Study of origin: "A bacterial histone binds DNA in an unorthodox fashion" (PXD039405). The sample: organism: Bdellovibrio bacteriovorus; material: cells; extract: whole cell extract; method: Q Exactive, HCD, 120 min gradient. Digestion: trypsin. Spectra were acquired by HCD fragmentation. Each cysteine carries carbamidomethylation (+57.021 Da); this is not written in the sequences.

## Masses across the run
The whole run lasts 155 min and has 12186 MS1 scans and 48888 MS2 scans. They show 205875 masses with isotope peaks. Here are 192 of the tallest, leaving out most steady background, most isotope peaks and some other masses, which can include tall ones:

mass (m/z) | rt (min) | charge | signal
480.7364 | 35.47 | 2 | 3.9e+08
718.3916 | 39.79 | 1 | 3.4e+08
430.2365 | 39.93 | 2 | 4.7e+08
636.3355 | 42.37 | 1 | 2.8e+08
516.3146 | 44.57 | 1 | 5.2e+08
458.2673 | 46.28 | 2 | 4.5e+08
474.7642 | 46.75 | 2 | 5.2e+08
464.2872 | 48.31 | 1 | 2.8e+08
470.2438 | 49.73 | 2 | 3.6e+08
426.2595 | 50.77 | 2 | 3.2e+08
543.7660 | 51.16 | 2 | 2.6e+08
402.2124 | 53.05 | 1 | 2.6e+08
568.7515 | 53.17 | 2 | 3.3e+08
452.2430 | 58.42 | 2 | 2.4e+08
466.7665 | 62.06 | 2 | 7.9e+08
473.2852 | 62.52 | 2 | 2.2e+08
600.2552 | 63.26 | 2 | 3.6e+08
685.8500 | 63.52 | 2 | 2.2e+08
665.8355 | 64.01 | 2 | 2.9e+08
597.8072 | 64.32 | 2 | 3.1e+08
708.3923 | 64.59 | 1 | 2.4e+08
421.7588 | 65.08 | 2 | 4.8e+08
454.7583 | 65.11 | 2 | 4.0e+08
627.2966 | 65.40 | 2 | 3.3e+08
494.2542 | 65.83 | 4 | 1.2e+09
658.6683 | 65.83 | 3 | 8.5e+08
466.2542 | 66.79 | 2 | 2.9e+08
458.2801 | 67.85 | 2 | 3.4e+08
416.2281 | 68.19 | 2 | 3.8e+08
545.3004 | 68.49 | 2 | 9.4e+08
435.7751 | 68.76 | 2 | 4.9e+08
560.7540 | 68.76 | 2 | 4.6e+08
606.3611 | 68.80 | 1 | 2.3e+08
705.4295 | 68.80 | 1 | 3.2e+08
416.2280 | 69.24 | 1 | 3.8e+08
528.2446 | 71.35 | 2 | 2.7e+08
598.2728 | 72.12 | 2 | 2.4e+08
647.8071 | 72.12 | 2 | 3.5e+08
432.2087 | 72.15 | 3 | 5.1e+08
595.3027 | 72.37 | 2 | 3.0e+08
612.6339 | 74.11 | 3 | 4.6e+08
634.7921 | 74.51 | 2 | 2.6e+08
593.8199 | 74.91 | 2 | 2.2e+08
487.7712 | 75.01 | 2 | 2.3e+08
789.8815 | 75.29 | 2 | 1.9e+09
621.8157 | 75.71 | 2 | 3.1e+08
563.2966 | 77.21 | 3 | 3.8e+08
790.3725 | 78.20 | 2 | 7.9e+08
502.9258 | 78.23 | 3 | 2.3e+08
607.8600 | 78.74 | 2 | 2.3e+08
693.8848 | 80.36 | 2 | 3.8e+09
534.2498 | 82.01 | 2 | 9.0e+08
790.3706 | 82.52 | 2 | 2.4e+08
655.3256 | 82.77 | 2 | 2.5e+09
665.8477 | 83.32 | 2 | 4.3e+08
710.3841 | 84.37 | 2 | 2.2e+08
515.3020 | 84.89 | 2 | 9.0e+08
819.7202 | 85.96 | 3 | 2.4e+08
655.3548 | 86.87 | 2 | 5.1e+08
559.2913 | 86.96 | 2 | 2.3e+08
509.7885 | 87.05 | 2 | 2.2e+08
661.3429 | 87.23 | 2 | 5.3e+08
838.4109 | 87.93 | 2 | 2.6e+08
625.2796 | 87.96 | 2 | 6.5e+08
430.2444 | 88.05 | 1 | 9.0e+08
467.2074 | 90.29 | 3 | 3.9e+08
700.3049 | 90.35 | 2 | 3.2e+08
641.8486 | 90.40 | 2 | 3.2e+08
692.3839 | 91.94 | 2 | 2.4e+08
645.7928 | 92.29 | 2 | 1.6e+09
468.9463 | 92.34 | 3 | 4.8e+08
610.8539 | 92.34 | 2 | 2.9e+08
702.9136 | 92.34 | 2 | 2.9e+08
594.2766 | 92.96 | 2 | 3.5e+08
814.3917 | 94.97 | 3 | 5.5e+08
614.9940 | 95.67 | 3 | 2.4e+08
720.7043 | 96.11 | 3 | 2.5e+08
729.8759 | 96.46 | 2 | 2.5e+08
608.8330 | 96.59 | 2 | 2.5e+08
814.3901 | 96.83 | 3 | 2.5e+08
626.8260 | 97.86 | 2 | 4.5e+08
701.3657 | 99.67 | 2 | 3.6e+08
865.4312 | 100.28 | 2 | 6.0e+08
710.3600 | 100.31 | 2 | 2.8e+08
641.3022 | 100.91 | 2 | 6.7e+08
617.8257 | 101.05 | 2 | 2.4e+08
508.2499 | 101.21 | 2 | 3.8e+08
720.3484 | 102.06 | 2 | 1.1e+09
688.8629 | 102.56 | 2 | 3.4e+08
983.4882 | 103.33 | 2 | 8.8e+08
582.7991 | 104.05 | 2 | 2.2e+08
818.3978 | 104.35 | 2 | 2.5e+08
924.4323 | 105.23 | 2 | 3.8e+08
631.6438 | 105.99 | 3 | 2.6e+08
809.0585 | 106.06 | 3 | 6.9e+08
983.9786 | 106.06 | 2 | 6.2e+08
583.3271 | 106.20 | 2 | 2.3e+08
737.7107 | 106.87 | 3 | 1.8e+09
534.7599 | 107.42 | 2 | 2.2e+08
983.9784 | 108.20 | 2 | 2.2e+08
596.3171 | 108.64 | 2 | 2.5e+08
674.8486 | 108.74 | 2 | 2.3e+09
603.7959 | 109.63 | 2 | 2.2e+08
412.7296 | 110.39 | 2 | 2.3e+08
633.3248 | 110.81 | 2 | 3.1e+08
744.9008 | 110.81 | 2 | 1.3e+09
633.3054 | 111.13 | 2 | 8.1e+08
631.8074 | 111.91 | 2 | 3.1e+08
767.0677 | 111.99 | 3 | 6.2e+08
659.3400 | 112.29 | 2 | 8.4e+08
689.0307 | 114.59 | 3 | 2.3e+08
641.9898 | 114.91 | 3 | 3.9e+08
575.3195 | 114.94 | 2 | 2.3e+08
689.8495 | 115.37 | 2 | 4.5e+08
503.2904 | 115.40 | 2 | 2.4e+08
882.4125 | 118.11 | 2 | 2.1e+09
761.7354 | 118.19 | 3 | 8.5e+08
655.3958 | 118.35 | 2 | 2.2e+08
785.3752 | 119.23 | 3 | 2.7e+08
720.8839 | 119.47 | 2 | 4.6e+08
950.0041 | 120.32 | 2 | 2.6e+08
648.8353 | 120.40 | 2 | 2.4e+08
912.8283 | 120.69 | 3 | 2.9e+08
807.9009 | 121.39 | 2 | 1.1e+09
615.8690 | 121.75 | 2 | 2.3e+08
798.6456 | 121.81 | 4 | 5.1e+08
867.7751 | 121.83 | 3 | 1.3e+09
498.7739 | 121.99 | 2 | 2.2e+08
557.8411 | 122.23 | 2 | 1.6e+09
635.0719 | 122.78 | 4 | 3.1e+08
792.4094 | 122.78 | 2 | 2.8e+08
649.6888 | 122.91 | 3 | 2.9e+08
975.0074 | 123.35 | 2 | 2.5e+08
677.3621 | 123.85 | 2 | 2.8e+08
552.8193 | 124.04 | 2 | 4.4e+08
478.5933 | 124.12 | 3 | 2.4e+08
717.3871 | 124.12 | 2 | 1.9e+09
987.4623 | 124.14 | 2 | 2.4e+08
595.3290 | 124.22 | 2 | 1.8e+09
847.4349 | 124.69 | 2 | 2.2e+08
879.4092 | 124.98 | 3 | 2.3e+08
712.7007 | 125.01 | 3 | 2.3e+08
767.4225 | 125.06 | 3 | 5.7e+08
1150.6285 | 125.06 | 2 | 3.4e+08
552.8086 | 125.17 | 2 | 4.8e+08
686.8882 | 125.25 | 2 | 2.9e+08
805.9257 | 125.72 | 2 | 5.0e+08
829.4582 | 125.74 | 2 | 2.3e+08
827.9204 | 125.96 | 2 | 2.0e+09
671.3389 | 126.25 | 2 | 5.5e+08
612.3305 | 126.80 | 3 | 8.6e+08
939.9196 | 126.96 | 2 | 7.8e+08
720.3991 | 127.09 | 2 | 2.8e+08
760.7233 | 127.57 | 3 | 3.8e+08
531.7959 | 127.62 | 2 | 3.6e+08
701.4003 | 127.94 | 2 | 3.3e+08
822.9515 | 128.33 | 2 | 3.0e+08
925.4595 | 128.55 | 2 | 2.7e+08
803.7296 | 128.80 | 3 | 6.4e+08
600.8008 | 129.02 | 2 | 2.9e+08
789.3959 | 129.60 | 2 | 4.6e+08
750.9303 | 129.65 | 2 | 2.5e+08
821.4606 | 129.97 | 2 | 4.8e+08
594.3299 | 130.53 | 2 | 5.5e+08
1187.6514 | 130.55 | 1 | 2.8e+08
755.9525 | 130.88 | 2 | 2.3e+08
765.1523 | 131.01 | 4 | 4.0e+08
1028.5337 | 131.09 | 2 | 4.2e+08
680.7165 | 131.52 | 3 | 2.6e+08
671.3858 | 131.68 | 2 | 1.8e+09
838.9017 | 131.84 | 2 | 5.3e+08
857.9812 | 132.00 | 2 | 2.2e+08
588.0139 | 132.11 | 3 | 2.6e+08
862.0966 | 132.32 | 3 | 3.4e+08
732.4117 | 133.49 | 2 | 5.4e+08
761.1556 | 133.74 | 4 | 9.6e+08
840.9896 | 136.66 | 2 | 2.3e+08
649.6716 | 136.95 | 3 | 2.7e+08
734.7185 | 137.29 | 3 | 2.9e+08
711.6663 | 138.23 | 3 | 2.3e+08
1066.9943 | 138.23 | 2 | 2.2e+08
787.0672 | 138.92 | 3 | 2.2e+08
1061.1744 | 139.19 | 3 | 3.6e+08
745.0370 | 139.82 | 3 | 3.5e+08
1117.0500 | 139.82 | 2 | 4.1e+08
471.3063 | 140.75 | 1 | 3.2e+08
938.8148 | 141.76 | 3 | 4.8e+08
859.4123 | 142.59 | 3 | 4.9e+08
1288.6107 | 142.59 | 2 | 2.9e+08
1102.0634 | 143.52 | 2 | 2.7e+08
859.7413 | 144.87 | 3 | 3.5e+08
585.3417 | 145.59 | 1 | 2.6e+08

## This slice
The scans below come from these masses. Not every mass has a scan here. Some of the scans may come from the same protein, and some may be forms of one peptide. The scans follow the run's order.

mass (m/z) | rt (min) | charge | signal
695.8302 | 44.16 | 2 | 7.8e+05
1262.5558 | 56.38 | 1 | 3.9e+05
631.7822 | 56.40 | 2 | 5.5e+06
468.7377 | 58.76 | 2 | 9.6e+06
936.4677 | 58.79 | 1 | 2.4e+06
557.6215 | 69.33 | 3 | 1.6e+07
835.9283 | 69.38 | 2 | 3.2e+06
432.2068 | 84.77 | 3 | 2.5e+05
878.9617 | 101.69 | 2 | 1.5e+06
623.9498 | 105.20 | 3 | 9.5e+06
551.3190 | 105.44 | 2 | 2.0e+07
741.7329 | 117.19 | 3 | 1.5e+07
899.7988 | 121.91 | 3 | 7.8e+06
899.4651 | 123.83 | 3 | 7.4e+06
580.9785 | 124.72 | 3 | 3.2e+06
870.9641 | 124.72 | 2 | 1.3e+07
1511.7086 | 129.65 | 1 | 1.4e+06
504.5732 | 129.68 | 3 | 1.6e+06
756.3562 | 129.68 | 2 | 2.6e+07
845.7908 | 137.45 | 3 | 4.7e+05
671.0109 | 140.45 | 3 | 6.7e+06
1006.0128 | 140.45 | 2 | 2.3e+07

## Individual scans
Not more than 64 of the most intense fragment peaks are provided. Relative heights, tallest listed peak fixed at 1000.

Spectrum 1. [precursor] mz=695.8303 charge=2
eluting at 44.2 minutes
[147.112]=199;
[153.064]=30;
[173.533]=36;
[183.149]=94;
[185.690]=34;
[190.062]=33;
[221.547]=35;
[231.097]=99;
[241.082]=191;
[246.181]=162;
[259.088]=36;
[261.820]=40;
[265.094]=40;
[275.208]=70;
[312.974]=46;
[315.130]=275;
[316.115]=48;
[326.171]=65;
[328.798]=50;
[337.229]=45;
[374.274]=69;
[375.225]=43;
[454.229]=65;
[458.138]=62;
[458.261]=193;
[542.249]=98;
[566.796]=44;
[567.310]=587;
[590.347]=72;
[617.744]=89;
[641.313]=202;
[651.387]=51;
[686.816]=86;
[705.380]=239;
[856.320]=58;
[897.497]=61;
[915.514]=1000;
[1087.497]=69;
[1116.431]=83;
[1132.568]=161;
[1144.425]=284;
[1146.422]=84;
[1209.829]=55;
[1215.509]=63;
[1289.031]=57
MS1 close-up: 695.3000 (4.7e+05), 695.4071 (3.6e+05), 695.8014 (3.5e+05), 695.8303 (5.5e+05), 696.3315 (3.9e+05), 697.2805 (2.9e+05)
Interpreted peaks: y1 (147.112) | a2 (231.097) | b2-H2O (241.082) | b2 (259.088) | y2 (275.208) | b3 (316.115) | PID internal (326.171) | y3 (374.274) | b4-H2O (458.138) | y8(2+) (458.261) | PIDSE internal (542.249) | y10(2+) (566.796) | y5 (590.347) | PIDSEV internal (641.313) | prec-H2O(2+) (686.816) | y6 (705.380) | y8-H2O (897.497) | y8 (915.514) | b10 (1116.431) | y10 (1132.568)
Likeliest peptide: EEGCPIDSEVKK 99%
From: Electron transfer flavoprotein-ubiquinone oxidoreductase (etf-QO, Q6MPB3)

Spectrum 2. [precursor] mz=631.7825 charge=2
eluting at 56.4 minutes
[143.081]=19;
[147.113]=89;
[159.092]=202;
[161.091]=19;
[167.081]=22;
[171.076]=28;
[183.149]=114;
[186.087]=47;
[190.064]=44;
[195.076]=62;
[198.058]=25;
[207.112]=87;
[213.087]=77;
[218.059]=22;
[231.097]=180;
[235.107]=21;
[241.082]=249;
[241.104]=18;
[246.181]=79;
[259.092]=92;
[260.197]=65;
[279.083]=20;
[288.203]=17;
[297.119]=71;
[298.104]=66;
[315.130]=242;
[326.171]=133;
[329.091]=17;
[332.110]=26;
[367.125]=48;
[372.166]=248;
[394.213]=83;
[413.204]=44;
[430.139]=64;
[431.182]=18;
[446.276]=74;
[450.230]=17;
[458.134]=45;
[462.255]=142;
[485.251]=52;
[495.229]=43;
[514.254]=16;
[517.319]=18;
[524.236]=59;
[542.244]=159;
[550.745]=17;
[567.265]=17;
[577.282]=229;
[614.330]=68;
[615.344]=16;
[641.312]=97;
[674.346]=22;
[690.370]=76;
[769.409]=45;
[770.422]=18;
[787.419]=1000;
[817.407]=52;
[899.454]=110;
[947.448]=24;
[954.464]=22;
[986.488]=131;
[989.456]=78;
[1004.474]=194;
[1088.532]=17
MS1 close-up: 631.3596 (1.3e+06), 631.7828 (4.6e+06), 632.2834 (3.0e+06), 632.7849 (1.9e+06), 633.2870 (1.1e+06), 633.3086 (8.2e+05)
Relative to scan 1, this peptide measures about 128.10 Da lighter. Shared peaks include that scan's b2 and y1. Moved by the same mass, divided by the ion's charge: that scan's y3 to 246.181 (y2 here), y5 to 462.255 (y4 here), y6 to 577.282 (y5 here), y8 to 787.419 (y7 here), y8(2+) to 394.213 (y7(2+) here).
Interpreted peaks: y1 (147.113) | GC-CO internal (190.064) | GC internal (218.059) | a2 (231.097) | b2-H2O (241.082) | y2 (246.181) | b2 (259.092) | b3-H2O (298.104) | PID internal (326.171) | DSE internal (332.110) | y7(2+) (394.213) | PIDS internal (413.204) | b4-H2O (458.134) | y4 (462.255) | PIDSE internal (542.244) | y10(2+) (567.265) | y5 (577.282) | PIDSEV internal (641.312) | y6 (690.370) | y7-H2O (769.409) | y7 (787.419) | y8 (947.448) | y9 (1004.474)
Likeliest peptide: EEGCPIDSEVK 99%
From: Electron transfer flavoprotein-ubiquinone oxidoreductase (etf-QO, Q6MPB3)

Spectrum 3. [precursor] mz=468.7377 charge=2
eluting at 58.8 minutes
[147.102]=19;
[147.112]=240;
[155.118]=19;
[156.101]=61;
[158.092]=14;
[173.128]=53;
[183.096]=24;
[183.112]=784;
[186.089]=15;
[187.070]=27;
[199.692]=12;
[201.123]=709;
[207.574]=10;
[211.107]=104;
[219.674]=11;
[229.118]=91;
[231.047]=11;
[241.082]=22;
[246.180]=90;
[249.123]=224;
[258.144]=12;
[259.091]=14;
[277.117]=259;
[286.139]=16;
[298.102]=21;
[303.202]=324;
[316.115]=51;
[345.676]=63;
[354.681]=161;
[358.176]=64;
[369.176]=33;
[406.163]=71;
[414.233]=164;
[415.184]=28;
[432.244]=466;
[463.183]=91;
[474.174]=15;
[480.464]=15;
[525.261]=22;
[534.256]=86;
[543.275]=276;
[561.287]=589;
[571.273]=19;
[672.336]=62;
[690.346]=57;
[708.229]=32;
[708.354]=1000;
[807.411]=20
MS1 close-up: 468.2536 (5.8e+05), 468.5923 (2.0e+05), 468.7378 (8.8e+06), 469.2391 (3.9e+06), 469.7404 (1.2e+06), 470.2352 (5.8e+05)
Interpreted peaks: y1 (147.112) | EG internal (187.070) | a2 (201.123) | b2-H2O (211.107) | b2 (229.118) | EE-H2O internal (241.082) | y2 (246.180) | FE-CO internal (249.123) | EE internal (259.091) | FE internal (277.117) | EGV internal (286.139) | EEG-H2O internal (298.102) | y3 (303.202) | EEG internal (316.115) | y6-H2O(2+) (345.676) | y6(2+) (354.681) | b3-H2O (358.176) | FEE internal (406.163) | y4-H2O (414.233) | EEGV internal (415.184) | y4 (432.244) | FEEG internal (463.183) | y5-H2O (543.275) | y5 (561.287) | y6-H2O (690.346) | y6 (708.354)
Likeliest peptide: EVFEEGVK 99%
From: Electron transfer flavoprotein-ubiquinone oxidoreductase (etf-QO, Q6MPB3)

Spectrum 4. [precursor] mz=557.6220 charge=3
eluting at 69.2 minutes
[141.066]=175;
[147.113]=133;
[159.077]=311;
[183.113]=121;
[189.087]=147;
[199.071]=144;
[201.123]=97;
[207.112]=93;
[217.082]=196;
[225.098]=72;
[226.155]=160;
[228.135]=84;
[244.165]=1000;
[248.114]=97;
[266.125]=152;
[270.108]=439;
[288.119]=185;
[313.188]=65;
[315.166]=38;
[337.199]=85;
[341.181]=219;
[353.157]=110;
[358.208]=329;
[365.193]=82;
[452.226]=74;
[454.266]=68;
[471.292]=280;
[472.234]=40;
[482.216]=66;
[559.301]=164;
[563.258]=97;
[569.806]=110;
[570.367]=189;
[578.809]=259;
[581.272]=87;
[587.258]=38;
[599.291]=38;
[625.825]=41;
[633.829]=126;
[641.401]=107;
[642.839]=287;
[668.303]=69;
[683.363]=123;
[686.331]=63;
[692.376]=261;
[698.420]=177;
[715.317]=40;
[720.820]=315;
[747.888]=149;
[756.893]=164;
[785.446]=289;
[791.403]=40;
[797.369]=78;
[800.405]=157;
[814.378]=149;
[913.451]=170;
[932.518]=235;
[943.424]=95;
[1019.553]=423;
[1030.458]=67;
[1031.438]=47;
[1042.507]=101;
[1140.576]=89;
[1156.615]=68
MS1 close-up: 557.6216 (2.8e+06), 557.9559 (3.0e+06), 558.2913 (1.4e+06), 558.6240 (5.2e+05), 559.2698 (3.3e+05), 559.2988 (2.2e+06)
Interpreted peaks: b2-H2O (141.066) | y1 (147.113) | b2 (159.077) | SE-CO internal (189.087) | SE-H2O internal (199.071) | SE internal (217.082) | HS internal (225.098) | y2-H2O (226.155) | LN internal (228.135) | y2 (244.165) | GAH internal (266.125) | b3-H2O (270.108) | b3 (288.119) | SGAV internal (315.166) | y3-NH3 (341.181) | GAHS internal (353.157) | y3 (358.208) | VGAH internal (365.193) | y4-NH3 (454.266) | y4 (471.292) | y11-H2O(2+) (569.806) | y5 (570.367) | y11(2+) (578.809) | y13-H2O(2+) (633.829) | y6 (641.401) | y13(2+) (642.839) | y14-H2O(2+) (683.363) | y14(2+) (692.376) | y7 (698.420) | y15-H2O(2+) (747.888) | y15(2+) (756.893) | y8 (785.446) | y16-H2O(2+) (791.403) | y16(2+) (800.405) | y9 (932.518) | y10 (1019.553) | b11 (1030.458) | y11 (1156.615)
Likeliest peptide: ASEVGAHSFSGAVLNPK 99%
From: Electron transfer flavoprotein-ubiquinone oxidoreductase (etf-QO, Q6MPB3)

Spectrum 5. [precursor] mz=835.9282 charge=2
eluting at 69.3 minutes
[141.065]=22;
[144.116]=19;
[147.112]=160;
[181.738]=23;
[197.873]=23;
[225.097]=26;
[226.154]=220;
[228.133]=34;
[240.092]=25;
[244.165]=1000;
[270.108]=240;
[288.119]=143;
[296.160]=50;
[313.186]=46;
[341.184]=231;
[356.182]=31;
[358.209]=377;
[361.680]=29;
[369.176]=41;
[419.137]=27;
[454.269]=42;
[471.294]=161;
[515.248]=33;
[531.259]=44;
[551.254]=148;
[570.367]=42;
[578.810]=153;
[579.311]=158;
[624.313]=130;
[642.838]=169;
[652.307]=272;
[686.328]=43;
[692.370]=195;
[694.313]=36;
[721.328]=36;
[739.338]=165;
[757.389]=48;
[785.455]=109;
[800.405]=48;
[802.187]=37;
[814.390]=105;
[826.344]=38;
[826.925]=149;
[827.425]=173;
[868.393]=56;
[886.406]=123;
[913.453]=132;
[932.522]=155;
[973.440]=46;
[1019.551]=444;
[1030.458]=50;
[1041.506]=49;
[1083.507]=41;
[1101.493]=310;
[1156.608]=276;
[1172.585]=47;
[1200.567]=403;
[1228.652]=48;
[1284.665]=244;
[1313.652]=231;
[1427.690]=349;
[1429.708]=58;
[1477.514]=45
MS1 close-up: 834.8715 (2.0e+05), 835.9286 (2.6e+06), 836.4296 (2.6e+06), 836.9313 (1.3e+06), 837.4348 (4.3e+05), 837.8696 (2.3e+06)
The same neutral mass as scan 4, in a different charge state and at about the same time. Shared peaks include that scan's y8, y9, y10, y11, y11(2+), y13(2+), y14(2+) and y16(2+).
Interpreted peaks: b2-H2O (141.065) | y1 (147.112) | HS internal (225.097) | y2-H2O (226.154) | LN internal (228.133) | y2 (244.165) | b3-H2O (270.108) | b3 (288.119) | y3-NH3 (341.184) | y3 (358.209) | b4-H2O (369.176) | y4-NH3 (454.269) | y4 (471.294) | b6 (515.248) | b12(2+) (551.254) | y5 (570.367) | y11(2+) (578.810) | y11(2+) 13C (579.311) | a7 (624.313) | y13(2+) (642.838) | b7 (652.307) | y14(2+) (692.370) | b8-H2O (721.328) | b8 (739.338) | y8 (785.455) | y16(2+) (800.405) | prec-H2O(2+) (826.925) | prec-NH3(2+) (827.425) | b9-H2O (868.393) | b9 (886.406) | y9 (932.522) | b10 (973.440) | y10 (1019.551) | b11 (1030.458) | b12 (1101.493) | y11 (1156.608) | b13 (1200.567) | y13 (1284.665) | b14 (1313.652) | b15 (1427.690)
Likeliest peptide: ASEVGAHSFSGAVLNPK 99%
From: Electron transfer flavoprotein-ubiquinone oxidoreductase (etf-QO, Q6MPB3)

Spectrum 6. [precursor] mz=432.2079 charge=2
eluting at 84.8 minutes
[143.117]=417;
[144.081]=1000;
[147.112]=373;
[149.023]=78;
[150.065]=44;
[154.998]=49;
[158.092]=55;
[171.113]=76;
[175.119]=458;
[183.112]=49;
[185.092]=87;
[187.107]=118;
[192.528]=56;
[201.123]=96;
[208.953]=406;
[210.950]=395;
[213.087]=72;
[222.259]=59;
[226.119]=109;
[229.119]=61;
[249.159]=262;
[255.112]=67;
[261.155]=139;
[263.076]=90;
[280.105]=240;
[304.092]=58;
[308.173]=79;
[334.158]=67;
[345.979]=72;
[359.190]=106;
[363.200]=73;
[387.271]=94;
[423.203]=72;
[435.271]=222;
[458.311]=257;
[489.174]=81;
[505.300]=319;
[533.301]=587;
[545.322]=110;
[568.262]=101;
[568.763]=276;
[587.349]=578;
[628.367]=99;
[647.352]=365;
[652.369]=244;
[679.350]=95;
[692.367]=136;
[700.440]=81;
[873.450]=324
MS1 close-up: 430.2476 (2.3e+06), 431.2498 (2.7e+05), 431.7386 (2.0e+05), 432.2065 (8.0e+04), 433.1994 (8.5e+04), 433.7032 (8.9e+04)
Interpreted peaks: a2 (143.117) | y1 (147.112) | b2 (171.113) | b3 (308.173) | b4 (423.203)
Likeliest peptide: GLHDFM[Oxidation]K 30%
From: a variant or close relative of Electron transfer flavoprotein-ubiquinone oxidoreductase (etf-QO, Q6MPB3), if the peptide is right

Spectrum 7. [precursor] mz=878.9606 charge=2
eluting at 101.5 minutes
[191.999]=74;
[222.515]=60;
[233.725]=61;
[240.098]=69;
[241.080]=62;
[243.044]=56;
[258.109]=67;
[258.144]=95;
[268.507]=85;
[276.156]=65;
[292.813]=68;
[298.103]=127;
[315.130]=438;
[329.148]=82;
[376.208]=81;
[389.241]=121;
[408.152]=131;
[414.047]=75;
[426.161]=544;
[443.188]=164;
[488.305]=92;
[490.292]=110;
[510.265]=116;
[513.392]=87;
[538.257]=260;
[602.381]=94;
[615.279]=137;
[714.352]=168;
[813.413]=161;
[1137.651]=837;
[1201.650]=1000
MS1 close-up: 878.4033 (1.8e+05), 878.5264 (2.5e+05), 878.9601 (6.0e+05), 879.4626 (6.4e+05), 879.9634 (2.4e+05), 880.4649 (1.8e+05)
Interpreted peaks: EQ-H2O internal (240.098) | EQ internal (258.109) | y2-H2O (258.144) | y2 (276.156) | b3-NH3 (298.103) | b3 (315.130) | y3 (389.241) | b4-NH3 (426.161) | b4 (443.188) | y4 (488.305) | b5-H2O (538.257) | PEQM[Oxidation]I internal (615.279) | PEQM[Oxidation]IV internal (714.352) | y10-CH4SO (1137.651) | y10 (1201.650)
Likeliest peptide: QGEQIPEQM[Oxidation]IVVLEK 90%
From: Electron transfer flavoprotein-ubiquinone oxidoreductase (etf-QO, Q6MPB3)

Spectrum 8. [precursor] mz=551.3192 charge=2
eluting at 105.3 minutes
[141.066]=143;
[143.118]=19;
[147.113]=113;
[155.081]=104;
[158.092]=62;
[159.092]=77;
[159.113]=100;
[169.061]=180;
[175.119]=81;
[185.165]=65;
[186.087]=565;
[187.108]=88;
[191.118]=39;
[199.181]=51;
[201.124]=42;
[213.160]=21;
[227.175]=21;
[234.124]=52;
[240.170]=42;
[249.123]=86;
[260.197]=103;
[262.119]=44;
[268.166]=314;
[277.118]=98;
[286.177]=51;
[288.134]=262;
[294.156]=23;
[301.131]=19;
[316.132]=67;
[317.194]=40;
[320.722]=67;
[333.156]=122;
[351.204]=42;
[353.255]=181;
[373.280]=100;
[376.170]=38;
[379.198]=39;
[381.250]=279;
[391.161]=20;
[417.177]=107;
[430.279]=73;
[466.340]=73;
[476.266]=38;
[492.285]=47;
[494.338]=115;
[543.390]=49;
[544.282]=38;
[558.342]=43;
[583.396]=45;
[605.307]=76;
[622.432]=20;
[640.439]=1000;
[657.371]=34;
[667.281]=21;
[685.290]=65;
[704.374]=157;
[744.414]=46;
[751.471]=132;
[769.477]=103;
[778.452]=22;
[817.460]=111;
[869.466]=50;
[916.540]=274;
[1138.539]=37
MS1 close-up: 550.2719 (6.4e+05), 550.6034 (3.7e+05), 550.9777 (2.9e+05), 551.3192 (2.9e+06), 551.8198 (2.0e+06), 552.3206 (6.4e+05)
Interpreted peaks: y1 (147.113) | PG internal (155.081) | a2 (158.092) | b2-NH3 (169.061) | b2 (186.087) | LI-CO internal (199.181) | LI internal (227.175) | NF-CO internal (234.124) | FE-CO internal (249.123) | y2 (260.197) | NF internal (262.119) | PGL internal (268.166) | FE internal (277.118) | b3-NH3 (316.132) | y6(2+) (320.722) | b3 (333.156) | y3 (373.280) | PGLI internal (381.250) | NFE internal (391.161) | y5 (543.390) | y6 (640.439) | y7-H2O (751.471) | y7 (769.477)
Likeliest peptide: ANFEPGLILK 99%
From: Electron transfer flavoprotein-ubiquinone oxidoreductase (etf-QO, Q6MPB3)
Likely co-fragmented peptide: SVVIVEMGLR, charge 2, m/z 551.82; its peaks: y1 (175.119) | b2 (187.108) | b3 (286.177) | y4 (476.266) | y5 (605.307) | y6 (704.374) | y7 (817.460)

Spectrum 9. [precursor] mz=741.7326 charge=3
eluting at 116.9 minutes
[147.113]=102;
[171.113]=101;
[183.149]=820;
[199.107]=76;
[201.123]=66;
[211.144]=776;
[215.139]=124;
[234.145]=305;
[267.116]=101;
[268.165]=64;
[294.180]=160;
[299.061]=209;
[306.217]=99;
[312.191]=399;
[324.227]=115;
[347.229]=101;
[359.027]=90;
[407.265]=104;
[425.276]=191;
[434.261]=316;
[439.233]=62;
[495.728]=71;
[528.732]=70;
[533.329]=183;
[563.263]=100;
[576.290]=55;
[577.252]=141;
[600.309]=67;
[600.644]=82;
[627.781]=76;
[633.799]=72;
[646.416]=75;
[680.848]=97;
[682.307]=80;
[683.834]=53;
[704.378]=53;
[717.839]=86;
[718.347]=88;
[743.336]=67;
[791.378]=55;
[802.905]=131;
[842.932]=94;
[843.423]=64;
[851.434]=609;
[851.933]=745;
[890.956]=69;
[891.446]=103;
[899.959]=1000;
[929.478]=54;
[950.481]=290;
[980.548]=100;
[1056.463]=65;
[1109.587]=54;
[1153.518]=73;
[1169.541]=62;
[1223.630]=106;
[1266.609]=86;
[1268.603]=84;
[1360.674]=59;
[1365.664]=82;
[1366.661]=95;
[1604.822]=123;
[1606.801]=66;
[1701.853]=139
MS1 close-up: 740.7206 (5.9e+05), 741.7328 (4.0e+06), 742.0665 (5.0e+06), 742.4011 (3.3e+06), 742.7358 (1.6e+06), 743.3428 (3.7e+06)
Interpreted peaks: y1 (147.113) | TP-CO internal (171.113) | a2 (183.149) | TP internal (199.107) | SL internal (201.123) | b2 (211.144) | IT internal (215.139) | y2 (234.145) | PIT-H2O internal (294.180) | b3-H2O (306.217) | PIT internal (312.191) | b3 (324.227) | y3 (347.229) | b4-H2O (407.265) | b4 (425.276) | y4 (434.261) | PPPF internal (439.233) | y5 (533.329) | PPPFH internal (576.290) | y6 (646.416) | y12(2+) (680.848) | y14(2+) (802.905) | y15(2+) (851.434) | y15(2+) 13C (851.933) | y16-H2O(2+) (890.956) | y16-NH3(2+) (891.446) | y16(2+) (899.959) | y17(2+) (950.481) | y9 (980.548) | y10 (1109.587) | y11 (1223.630) | y12 (1360.674) | y14 (1604.822) | y15 (1701.853)
Likeliest peptide: LPITPPPFHNEGNYIVSLSK 99%
From: Electron transfer flavoprotein-ubiquinone oxidoreductase (etf-QO, Q6MPB3)

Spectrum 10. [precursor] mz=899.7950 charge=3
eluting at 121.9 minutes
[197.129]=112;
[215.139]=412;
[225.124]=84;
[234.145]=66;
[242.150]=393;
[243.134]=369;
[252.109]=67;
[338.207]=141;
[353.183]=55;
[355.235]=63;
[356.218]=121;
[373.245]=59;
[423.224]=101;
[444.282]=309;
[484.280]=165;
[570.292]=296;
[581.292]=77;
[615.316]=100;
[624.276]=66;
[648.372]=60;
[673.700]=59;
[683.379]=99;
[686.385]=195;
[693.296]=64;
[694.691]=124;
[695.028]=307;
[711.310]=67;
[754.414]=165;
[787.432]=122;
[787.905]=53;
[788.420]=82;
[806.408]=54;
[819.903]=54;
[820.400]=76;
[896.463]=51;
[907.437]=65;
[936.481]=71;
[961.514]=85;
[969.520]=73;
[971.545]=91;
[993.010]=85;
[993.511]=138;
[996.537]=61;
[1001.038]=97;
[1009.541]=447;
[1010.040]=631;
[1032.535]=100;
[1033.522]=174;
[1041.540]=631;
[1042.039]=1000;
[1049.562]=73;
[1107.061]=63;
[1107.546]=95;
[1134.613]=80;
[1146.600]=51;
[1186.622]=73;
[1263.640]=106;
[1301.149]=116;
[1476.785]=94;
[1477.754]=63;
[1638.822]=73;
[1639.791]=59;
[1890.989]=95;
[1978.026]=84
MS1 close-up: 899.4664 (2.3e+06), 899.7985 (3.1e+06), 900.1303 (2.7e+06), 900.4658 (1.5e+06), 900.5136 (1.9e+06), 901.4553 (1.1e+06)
Interpreted peaks: a2 (215.139) | b2-H2O (225.124) | y2 (234.145) | b2 (243.134) | b3-H2O (338.207) | PPGT internal (353.183) | IIQ internal (355.235) | b3 (356.218) | y4 (444.282) | b4 (484.280) | PPGTVE internal (581.292) | b5 (615.316) | y6 (648.372) | y8 (896.463) | y9-CH4SO (969.520) | y19(2+) (993.010) | y19(2+) 13C (993.511) | y20-CH4SO(2+) (1009.541) | y20-CH4SO(2+) 13C (1010.040) | y20-H2O(2+) (1032.535) | y9 (1033.522) | y20(2+) (1041.540) | y20(2+) 13C (1042.039) | y21(2+) (1107.061) | y10 (1146.600)
Likeliest peptide: EIIQMPPGTVEAGQVIHTM[Oxidation]GFPLSK at M+1 75% or EIIQMPPGTVEAGQ[Deamidated]VIHTM[Oxidation]GFPLSK 10%
The 1 Da shift has two readings: isotope or deamidation.
From: Electron transfer flavoprotein-ubiquinone oxidoreductase (etf-QO, Q6MPB3)

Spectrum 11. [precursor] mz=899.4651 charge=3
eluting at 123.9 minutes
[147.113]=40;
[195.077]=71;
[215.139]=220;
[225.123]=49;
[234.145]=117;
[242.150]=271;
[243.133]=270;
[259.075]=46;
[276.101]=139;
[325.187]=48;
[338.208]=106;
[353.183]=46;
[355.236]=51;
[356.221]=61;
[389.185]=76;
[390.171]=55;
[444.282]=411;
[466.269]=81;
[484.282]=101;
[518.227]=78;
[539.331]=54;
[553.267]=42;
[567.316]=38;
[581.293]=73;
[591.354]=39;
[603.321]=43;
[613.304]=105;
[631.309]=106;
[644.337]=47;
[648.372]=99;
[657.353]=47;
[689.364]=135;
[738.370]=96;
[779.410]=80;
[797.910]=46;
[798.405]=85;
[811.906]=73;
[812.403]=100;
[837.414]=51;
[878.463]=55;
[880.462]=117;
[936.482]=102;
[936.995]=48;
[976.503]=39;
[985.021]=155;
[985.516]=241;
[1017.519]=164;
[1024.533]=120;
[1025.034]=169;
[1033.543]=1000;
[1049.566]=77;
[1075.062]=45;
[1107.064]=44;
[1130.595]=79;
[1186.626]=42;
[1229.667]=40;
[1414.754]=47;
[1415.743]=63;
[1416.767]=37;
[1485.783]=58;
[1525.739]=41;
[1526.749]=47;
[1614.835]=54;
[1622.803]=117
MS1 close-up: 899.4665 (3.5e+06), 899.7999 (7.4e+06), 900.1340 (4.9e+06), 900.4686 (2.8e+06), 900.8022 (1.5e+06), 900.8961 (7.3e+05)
Interpreted peaks: y1 (147.113) | a2 (215.139) | b2-H2O (225.123) | y2 (234.145) | IQ internal (242.150) | b2 (243.133) | QM[Oxidation] internal (276.101) | b3-H2O (338.208) | PPGT internal (353.183) | IIQ internal (355.236) | b3 (356.221) | IQM[Oxidation] internal (389.185) | y4 (444.282) | b4-H2O (466.269) | b4 (484.282) | b5-CH4SO (567.316) | PPGTVE internal (581.293) | y5 (591.354) | a5 (603.321) | b5-H2O (613.304) | b5 (631.309) | y6 (648.372) | y7 (779.410) | y8 (880.462) | y18(2+) (936.482) | y19-NH3(2+) (976.503) | y19(2+) (985.021) | y19(2+) 13C (985.516) | y9 (1017.519) | y20-H2O(2+) (1024.533) | y20-NH3(2+) (1025.034) | y20(2+) (1033.543) | y21-CH4SO(2+) (1075.062) | y21(2+) (1107.064) | y10 (1130.595) | y11 (1229.667) | y13 (1414.754) | y14 (1485.783) | y15 (1614.835)
Likeliest peptide: EIIQM[Oxidation]PPGTVEAGQVIHTMGFPLSK 99%
From: Electron transfer flavoprotein-ubiquinone oxidoreductase (etf-QO, Q6MPB3)

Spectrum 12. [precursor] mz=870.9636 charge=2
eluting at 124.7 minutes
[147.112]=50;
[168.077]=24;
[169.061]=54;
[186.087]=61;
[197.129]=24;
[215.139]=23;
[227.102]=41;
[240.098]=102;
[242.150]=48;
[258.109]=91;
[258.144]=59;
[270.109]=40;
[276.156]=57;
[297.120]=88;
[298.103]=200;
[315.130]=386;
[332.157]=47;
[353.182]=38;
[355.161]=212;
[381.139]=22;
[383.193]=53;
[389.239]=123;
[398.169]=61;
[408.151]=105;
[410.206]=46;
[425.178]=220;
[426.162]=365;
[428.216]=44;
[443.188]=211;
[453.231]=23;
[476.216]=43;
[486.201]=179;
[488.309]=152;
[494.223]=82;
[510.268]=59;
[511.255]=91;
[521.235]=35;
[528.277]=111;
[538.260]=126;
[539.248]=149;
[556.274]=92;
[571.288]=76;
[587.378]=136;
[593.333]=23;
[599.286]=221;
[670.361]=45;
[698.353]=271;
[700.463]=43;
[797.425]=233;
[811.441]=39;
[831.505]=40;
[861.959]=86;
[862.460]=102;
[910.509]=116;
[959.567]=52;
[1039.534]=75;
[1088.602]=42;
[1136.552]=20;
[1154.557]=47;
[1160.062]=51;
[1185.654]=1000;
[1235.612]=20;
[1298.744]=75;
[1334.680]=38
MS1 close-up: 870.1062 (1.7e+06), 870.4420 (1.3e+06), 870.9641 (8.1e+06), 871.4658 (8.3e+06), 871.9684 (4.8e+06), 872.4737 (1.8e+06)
Against scan 7, the neutral mass is about 15.99 Da lighter. Shared peaks include scan 7's b3, b4, y2, y3 and y4. Shifted by that mass: scan 7's y10 to 1185.654.
Interpreted peaks: y1 (147.112) | b2-H2O (168.077) | b2-NH3 (169.061) | b2 (186.087) | PE internal (227.102) | EQ-H2O internal (240.098) | QI internal (242.150) | EQ internal (258.109) | y2-H2O (258.144) | y2 (276.156) | b3-H2O (297.120) | b3-NH3 (298.103) | b3 (315.130) | PEQ internal (355.161) | y3 (389.239) | b4-H2O (425.178) | b4-NH3 (426.162) | GEQI internal (428.216) | b4 (443.188) | PEQM internal (486.201) | y4 (488.309) | a5 (528.277) | b5-H2O (538.260) | b5-NH3 (539.248) | b5 (556.274) | y5 (587.378) | y10(2+) (593.333) | PEQMI internal (599.286) | PEQMIV internal (698.353) | y6 (700.463) | y7 (831.505) | prec-H2O(2+) (861.959) | prec-NH3(2+) (862.460) | y8 (959.567) | y9 (1088.602) | b10-H2O (1136.552) | b10 (1154.557) | y10 (1185.654) | b11-H2O (1235.612) | y11 (1298.744) | b12-H2O (1334.680)
Likeliest peptide: QGEQIPEQMIVVLEK 99%
From: Electron transfer flavoprotein-ubiquinone oxidoreductase (etf-QO, Q6MPB3)

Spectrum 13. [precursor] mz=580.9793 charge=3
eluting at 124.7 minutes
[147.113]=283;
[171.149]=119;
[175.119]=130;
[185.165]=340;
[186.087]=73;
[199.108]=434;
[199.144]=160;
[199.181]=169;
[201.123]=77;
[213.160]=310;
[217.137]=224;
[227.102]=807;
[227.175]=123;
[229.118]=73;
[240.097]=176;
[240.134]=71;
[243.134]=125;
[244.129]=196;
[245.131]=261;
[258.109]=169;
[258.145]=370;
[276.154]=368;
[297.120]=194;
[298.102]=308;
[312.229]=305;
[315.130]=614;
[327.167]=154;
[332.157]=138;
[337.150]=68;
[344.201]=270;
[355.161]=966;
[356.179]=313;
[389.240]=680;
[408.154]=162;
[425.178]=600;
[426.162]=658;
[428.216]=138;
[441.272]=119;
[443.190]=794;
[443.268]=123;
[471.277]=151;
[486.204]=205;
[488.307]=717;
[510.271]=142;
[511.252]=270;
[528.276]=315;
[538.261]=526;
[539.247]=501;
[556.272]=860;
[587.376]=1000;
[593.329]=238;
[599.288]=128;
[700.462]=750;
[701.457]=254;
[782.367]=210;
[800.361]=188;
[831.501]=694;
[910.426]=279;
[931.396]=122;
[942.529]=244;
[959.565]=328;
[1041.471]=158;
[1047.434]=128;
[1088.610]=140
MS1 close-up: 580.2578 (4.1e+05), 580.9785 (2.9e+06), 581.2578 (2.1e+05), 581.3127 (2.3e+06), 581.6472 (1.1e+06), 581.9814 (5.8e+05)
Same neutral mass as scan 12, at another charge and at about the same time. The peaks in common include scan 12's y3, y4, y5, y6, y7, y8, y9 and y10(2+).
Interpreted peaks: y1 (147.113) | VV-CO internal (171.149) | IV-CO internal (185.165) | b2 (186.087) | PE-CO internal (199.108) | VV internal (199.144) | IV internal (213.160) | MI-CO internal (217.137) | PE internal (227.102) | EQ-H2O internal (240.097) | LE internal (243.134) | MI internal (245.131) | EQ internal (258.109) | y2-H2O (258.145) | y2 (276.154) | b3-H2O (297.120) | b3-NH3 (298.102) | IVV internal (312.229) | b3 (315.130) | PEQ-H2O internal (337.150) | MIV internal (344.201) | PEQ internal (355.161) | y3 (389.240) | b4-H2O (425.178) | b4-NH3 (426.162) | GEQI internal (428.216) | VVLE internal (441.272) | b4 (443.190) | MIVV internal (443.268) | y4-NH3 (471.277) | PEQM internal (486.204) | y4 (488.307) | a5 (528.276) | b5-H2O (538.261) | b5-NH3 (539.247) | b5 (556.272) | y5 (587.376) | y10(2+) (593.329) | PEQMI internal (599.288) | y6 (700.462) | b7 (782.367) | y7 (831.501) | b8 (910.426) | y8-NH3 (942.529) | y8 (959.565) | b9 (1041.471) | y9 (1088.610)
Likeliest peptide: QGEQIPEQMIVVLEK 99%
From: Electron transfer flavoprotein-ubiquinone oxidoreductase (etf-QO, Q6MPB3)

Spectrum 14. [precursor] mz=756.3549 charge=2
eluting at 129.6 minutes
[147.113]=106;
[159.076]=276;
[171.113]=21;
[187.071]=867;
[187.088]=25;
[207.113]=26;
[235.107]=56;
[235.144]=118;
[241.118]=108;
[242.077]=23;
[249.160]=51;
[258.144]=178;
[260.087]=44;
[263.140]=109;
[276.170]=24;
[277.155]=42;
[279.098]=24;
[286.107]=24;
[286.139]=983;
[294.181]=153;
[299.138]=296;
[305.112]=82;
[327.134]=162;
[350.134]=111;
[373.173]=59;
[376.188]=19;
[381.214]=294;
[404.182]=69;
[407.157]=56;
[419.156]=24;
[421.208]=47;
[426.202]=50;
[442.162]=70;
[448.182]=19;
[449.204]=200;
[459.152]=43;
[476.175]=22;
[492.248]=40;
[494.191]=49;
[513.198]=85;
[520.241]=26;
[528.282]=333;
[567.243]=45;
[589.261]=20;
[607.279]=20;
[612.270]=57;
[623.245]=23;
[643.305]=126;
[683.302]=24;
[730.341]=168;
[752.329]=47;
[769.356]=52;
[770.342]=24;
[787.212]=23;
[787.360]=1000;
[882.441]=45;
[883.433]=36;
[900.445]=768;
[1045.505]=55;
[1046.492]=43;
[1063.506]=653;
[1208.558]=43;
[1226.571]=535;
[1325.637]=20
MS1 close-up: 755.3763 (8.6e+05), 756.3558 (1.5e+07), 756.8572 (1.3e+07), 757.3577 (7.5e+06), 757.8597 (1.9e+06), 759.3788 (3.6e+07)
Interpreted peaks: y1 (147.113) | a2 (159.076) | AV internal (171.113) | b2 (187.071) | FS-CO internal (207.113) | FS internal (235.107) | VY-CO internal (235.144) | GSD-H2O internal (242.077) | a3 (258.144) | GSD internal (260.087) | VY internal (263.140) | y2-H2O (276.170) | y2-NH3 (277.155) | b3 (286.139) | y2 (294.181) | YY-CO internal (299.138) | YY internal (327.134) | SDF internal (350.134) | LGSD internal (373.173) | y3 (381.214) | GSDF internal (407.157) | a4 (421.208) | VYY internal (426.202) | b4 (449.204) | y4 (528.282) | b5 (612.270) | y5 (643.305) | y6 (730.341) | y7-H2O (769.356) | y7-NH3 (770.342) | y7 (787.360) | y8-H2O (882.441) | y8 (900.445) | y9-H2O (1045.505) | y9 (1063.506) | y10-H2O (1208.558) | y10 (1226.571) | y11 (1325.637)
Likeliest peptide: DAVYYLGSDFSFK 99%
From: Electron transfer flavoprotein-ubiquinone oxidoreductase (etf-QO, Q6MPB3)

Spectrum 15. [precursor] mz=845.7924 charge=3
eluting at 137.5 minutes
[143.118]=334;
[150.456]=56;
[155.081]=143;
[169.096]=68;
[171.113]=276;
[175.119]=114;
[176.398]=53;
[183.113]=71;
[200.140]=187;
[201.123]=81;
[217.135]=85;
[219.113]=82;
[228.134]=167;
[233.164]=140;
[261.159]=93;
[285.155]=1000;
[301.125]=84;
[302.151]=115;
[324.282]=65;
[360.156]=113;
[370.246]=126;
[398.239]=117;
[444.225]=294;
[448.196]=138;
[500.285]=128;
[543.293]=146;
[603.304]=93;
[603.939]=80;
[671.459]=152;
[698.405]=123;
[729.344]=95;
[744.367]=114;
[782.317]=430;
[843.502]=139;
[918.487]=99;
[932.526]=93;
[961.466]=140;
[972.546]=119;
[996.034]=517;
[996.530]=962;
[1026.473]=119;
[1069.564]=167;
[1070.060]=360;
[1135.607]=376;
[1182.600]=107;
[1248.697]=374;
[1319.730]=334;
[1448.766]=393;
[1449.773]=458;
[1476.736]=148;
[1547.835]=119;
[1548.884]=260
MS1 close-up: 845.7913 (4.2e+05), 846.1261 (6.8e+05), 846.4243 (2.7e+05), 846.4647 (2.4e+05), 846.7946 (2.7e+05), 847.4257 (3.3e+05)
Interpreted peaks: a2 (143.118) | PG internal (155.081) | b2 (171.113) | y1 (175.119) | IN-CO internal (200.140) | FA internal (219.113) | IN internal (228.134) | IF-CO internal (233.164) | IF internal (261.159) | b3 (285.155) | FPG internal (302.151) | a4 (370.246) | b4 (398.239) | PGFAA internal (444.225) | PGFAAV internal (543.293) | y6 (671.459) | y8 (843.502) | y9 (972.546) | y19(2+) (996.034) | y19(2+) 13C (996.530) | y20(2+) (1069.564) | y20(2+) 13C (1070.060) | y10 (1135.607) | y11 (1248.697) | y12 (1319.730) | y13 (1448.766) | y13 13C (1449.773) | y14 (1547.835)
Likeliest peptide: GINIFPGFAAVEALYEGDKIVGVR 99%
From: Electron transfer flavoprotein-ubiquinone oxidoreductase (etf-QO, Q6MPB3)

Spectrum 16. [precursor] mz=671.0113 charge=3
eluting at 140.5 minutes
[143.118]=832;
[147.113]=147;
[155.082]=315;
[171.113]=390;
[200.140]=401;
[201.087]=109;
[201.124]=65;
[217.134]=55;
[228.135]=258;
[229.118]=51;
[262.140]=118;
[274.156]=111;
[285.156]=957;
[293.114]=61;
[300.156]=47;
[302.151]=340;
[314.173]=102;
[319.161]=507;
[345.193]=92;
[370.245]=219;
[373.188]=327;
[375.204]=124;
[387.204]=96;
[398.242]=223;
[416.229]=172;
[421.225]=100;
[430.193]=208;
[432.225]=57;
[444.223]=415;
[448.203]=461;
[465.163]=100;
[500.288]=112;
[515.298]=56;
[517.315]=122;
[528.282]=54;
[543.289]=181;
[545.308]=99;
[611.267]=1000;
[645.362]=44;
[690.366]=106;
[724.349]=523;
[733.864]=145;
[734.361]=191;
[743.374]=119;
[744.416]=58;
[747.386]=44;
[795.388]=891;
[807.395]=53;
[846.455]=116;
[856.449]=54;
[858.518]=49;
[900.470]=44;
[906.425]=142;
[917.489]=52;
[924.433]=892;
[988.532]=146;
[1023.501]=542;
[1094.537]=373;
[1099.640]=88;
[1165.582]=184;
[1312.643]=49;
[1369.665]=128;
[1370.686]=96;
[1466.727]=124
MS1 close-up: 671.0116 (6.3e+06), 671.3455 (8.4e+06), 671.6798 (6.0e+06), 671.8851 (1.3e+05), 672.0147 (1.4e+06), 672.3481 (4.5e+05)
Compared with scan 15, the neutral mass is about 524.34 Da lighter. The peaks in common include scan 15's b2, b3 and b4. Moved by the same mass: scan 15's y6 to 147.113 (y1 here), y8 to 319.161 (y3 here), y9 to 448.203 (y4 here), y10 to 611.267 (y5 here), y11 to 724.349 (y6 here).
Interpreted peaks: a2 (143.118) | y1 (147.113) | PG internal (155.082) | b2 (171.113) | IN-CO internal (200.140) | EA internal (201.087) | VE-CO internal (201.124) | IN internal (228.135) | VE internal (229.118) | y2 (262.140) | b3 (285.156) | YE internal (293.114) | AVE internal (300.156) | FPG internal (302.151) | EAL internal (314.173) | y3 (319.161) | a4 (370.245) | PGFA internal (373.188) | NIF internal (375.204) | b4 (398.242) | y4-H2O (430.193) | PGFAA internal (444.223) | y4 (448.203) | YEGD internal (465.163) | a5 (517.315) | b5-NH3 (528.282) | PGFAAV internal (543.289) | b5 (545.308) | y5 (611.267) | y6 (724.349) | y14(2+) (733.864) | y14(2+) 13C (734.361) | y7 (795.388) | y15(2+) (807.395) | b8 (846.455) | b9-NH3 (900.470) | y8-H2O (906.425) | b9 (917.489) | y8 (924.433) | b10 (988.532) | y9 (1023.501) | y10 (1094.537) | y11 (1165.582) | y12 (1312.643) | y13 (1369.665) | y14 (1466.727)
Likeliest peptide: GINIFPGFAAVEALYEGDK 99%
From: Electron transfer flavoprotein-ubiquinone oxidoreductase (etf-QO, Q6MPB3)

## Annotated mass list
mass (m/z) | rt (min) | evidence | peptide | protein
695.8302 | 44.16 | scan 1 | EEGCPIDSEVKK | etf-QO
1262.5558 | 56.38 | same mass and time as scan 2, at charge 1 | EEGCPIDSEVK | etf-QO
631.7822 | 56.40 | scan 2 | EEGCPIDSEVK | etf-QO
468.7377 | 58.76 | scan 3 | EVFEEGVK | etf-QO
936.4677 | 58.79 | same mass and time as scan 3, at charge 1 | EVFEEGVK | etf-QO
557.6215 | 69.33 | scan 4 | ASEVGAHSFSGAVLNPK | etf-QO
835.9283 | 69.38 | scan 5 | ASEVGAHSFSGAVLNPK | etf-QO
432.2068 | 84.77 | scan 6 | GLHDFM[Oxidation]K (only a guess) | a variant or close relative of etf-QO, if the peptide is right
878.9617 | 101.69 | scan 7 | QGEQIPEQM[Oxidation]IVVLEK | etf-QO
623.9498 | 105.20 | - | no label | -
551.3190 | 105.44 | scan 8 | ANFEPGLILK | etf-QO
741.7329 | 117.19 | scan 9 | LPITPPPFHNEGNYIVSLSK | etf-QO
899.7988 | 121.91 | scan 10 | EIIQMPPGTVEAGQVIHTM[Oxidation]GFPLSK at M+1 (uncertain) | etf-QO
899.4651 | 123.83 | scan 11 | EIIQM[Oxidation]PPGTVEAGQVIHTMGFPLSK | etf-QO
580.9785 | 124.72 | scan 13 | QGEQIPEQMIVVLEK | etf-QO
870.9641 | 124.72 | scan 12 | QGEQIPEQMIVVLEK | etf-QO
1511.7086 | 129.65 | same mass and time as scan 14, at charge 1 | DAVYYLGSDFSFK | etf-QO
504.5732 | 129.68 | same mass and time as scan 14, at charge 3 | DAVYYLGSDFSFK | etf-QO
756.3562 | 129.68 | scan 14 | DAVYYLGSDFSFK | etf-QO
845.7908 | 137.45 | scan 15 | GINIFPGFAAVEALYEGDKIVGVR | etf-QO
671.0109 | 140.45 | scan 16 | GINIFPGFAAVEALYEGDK | etf-QO
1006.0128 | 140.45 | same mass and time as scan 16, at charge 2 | GINIFPGFAAVEALYEGDK | etf-QO

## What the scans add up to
- Scans 1, 2, 3, 4, 5, 7, 8, 9, 10, 11, 12, 13, 14, 15 and 16: 11 peptides of Electron transfer flavoprotein-ubiquinone oxidoreductase (etf-QO, Q6MPB3). These scans cover residues 53-84, 95-139, 152-175, 189-198 and 229-261 of its 578 residues. Scan 6 may belong here too.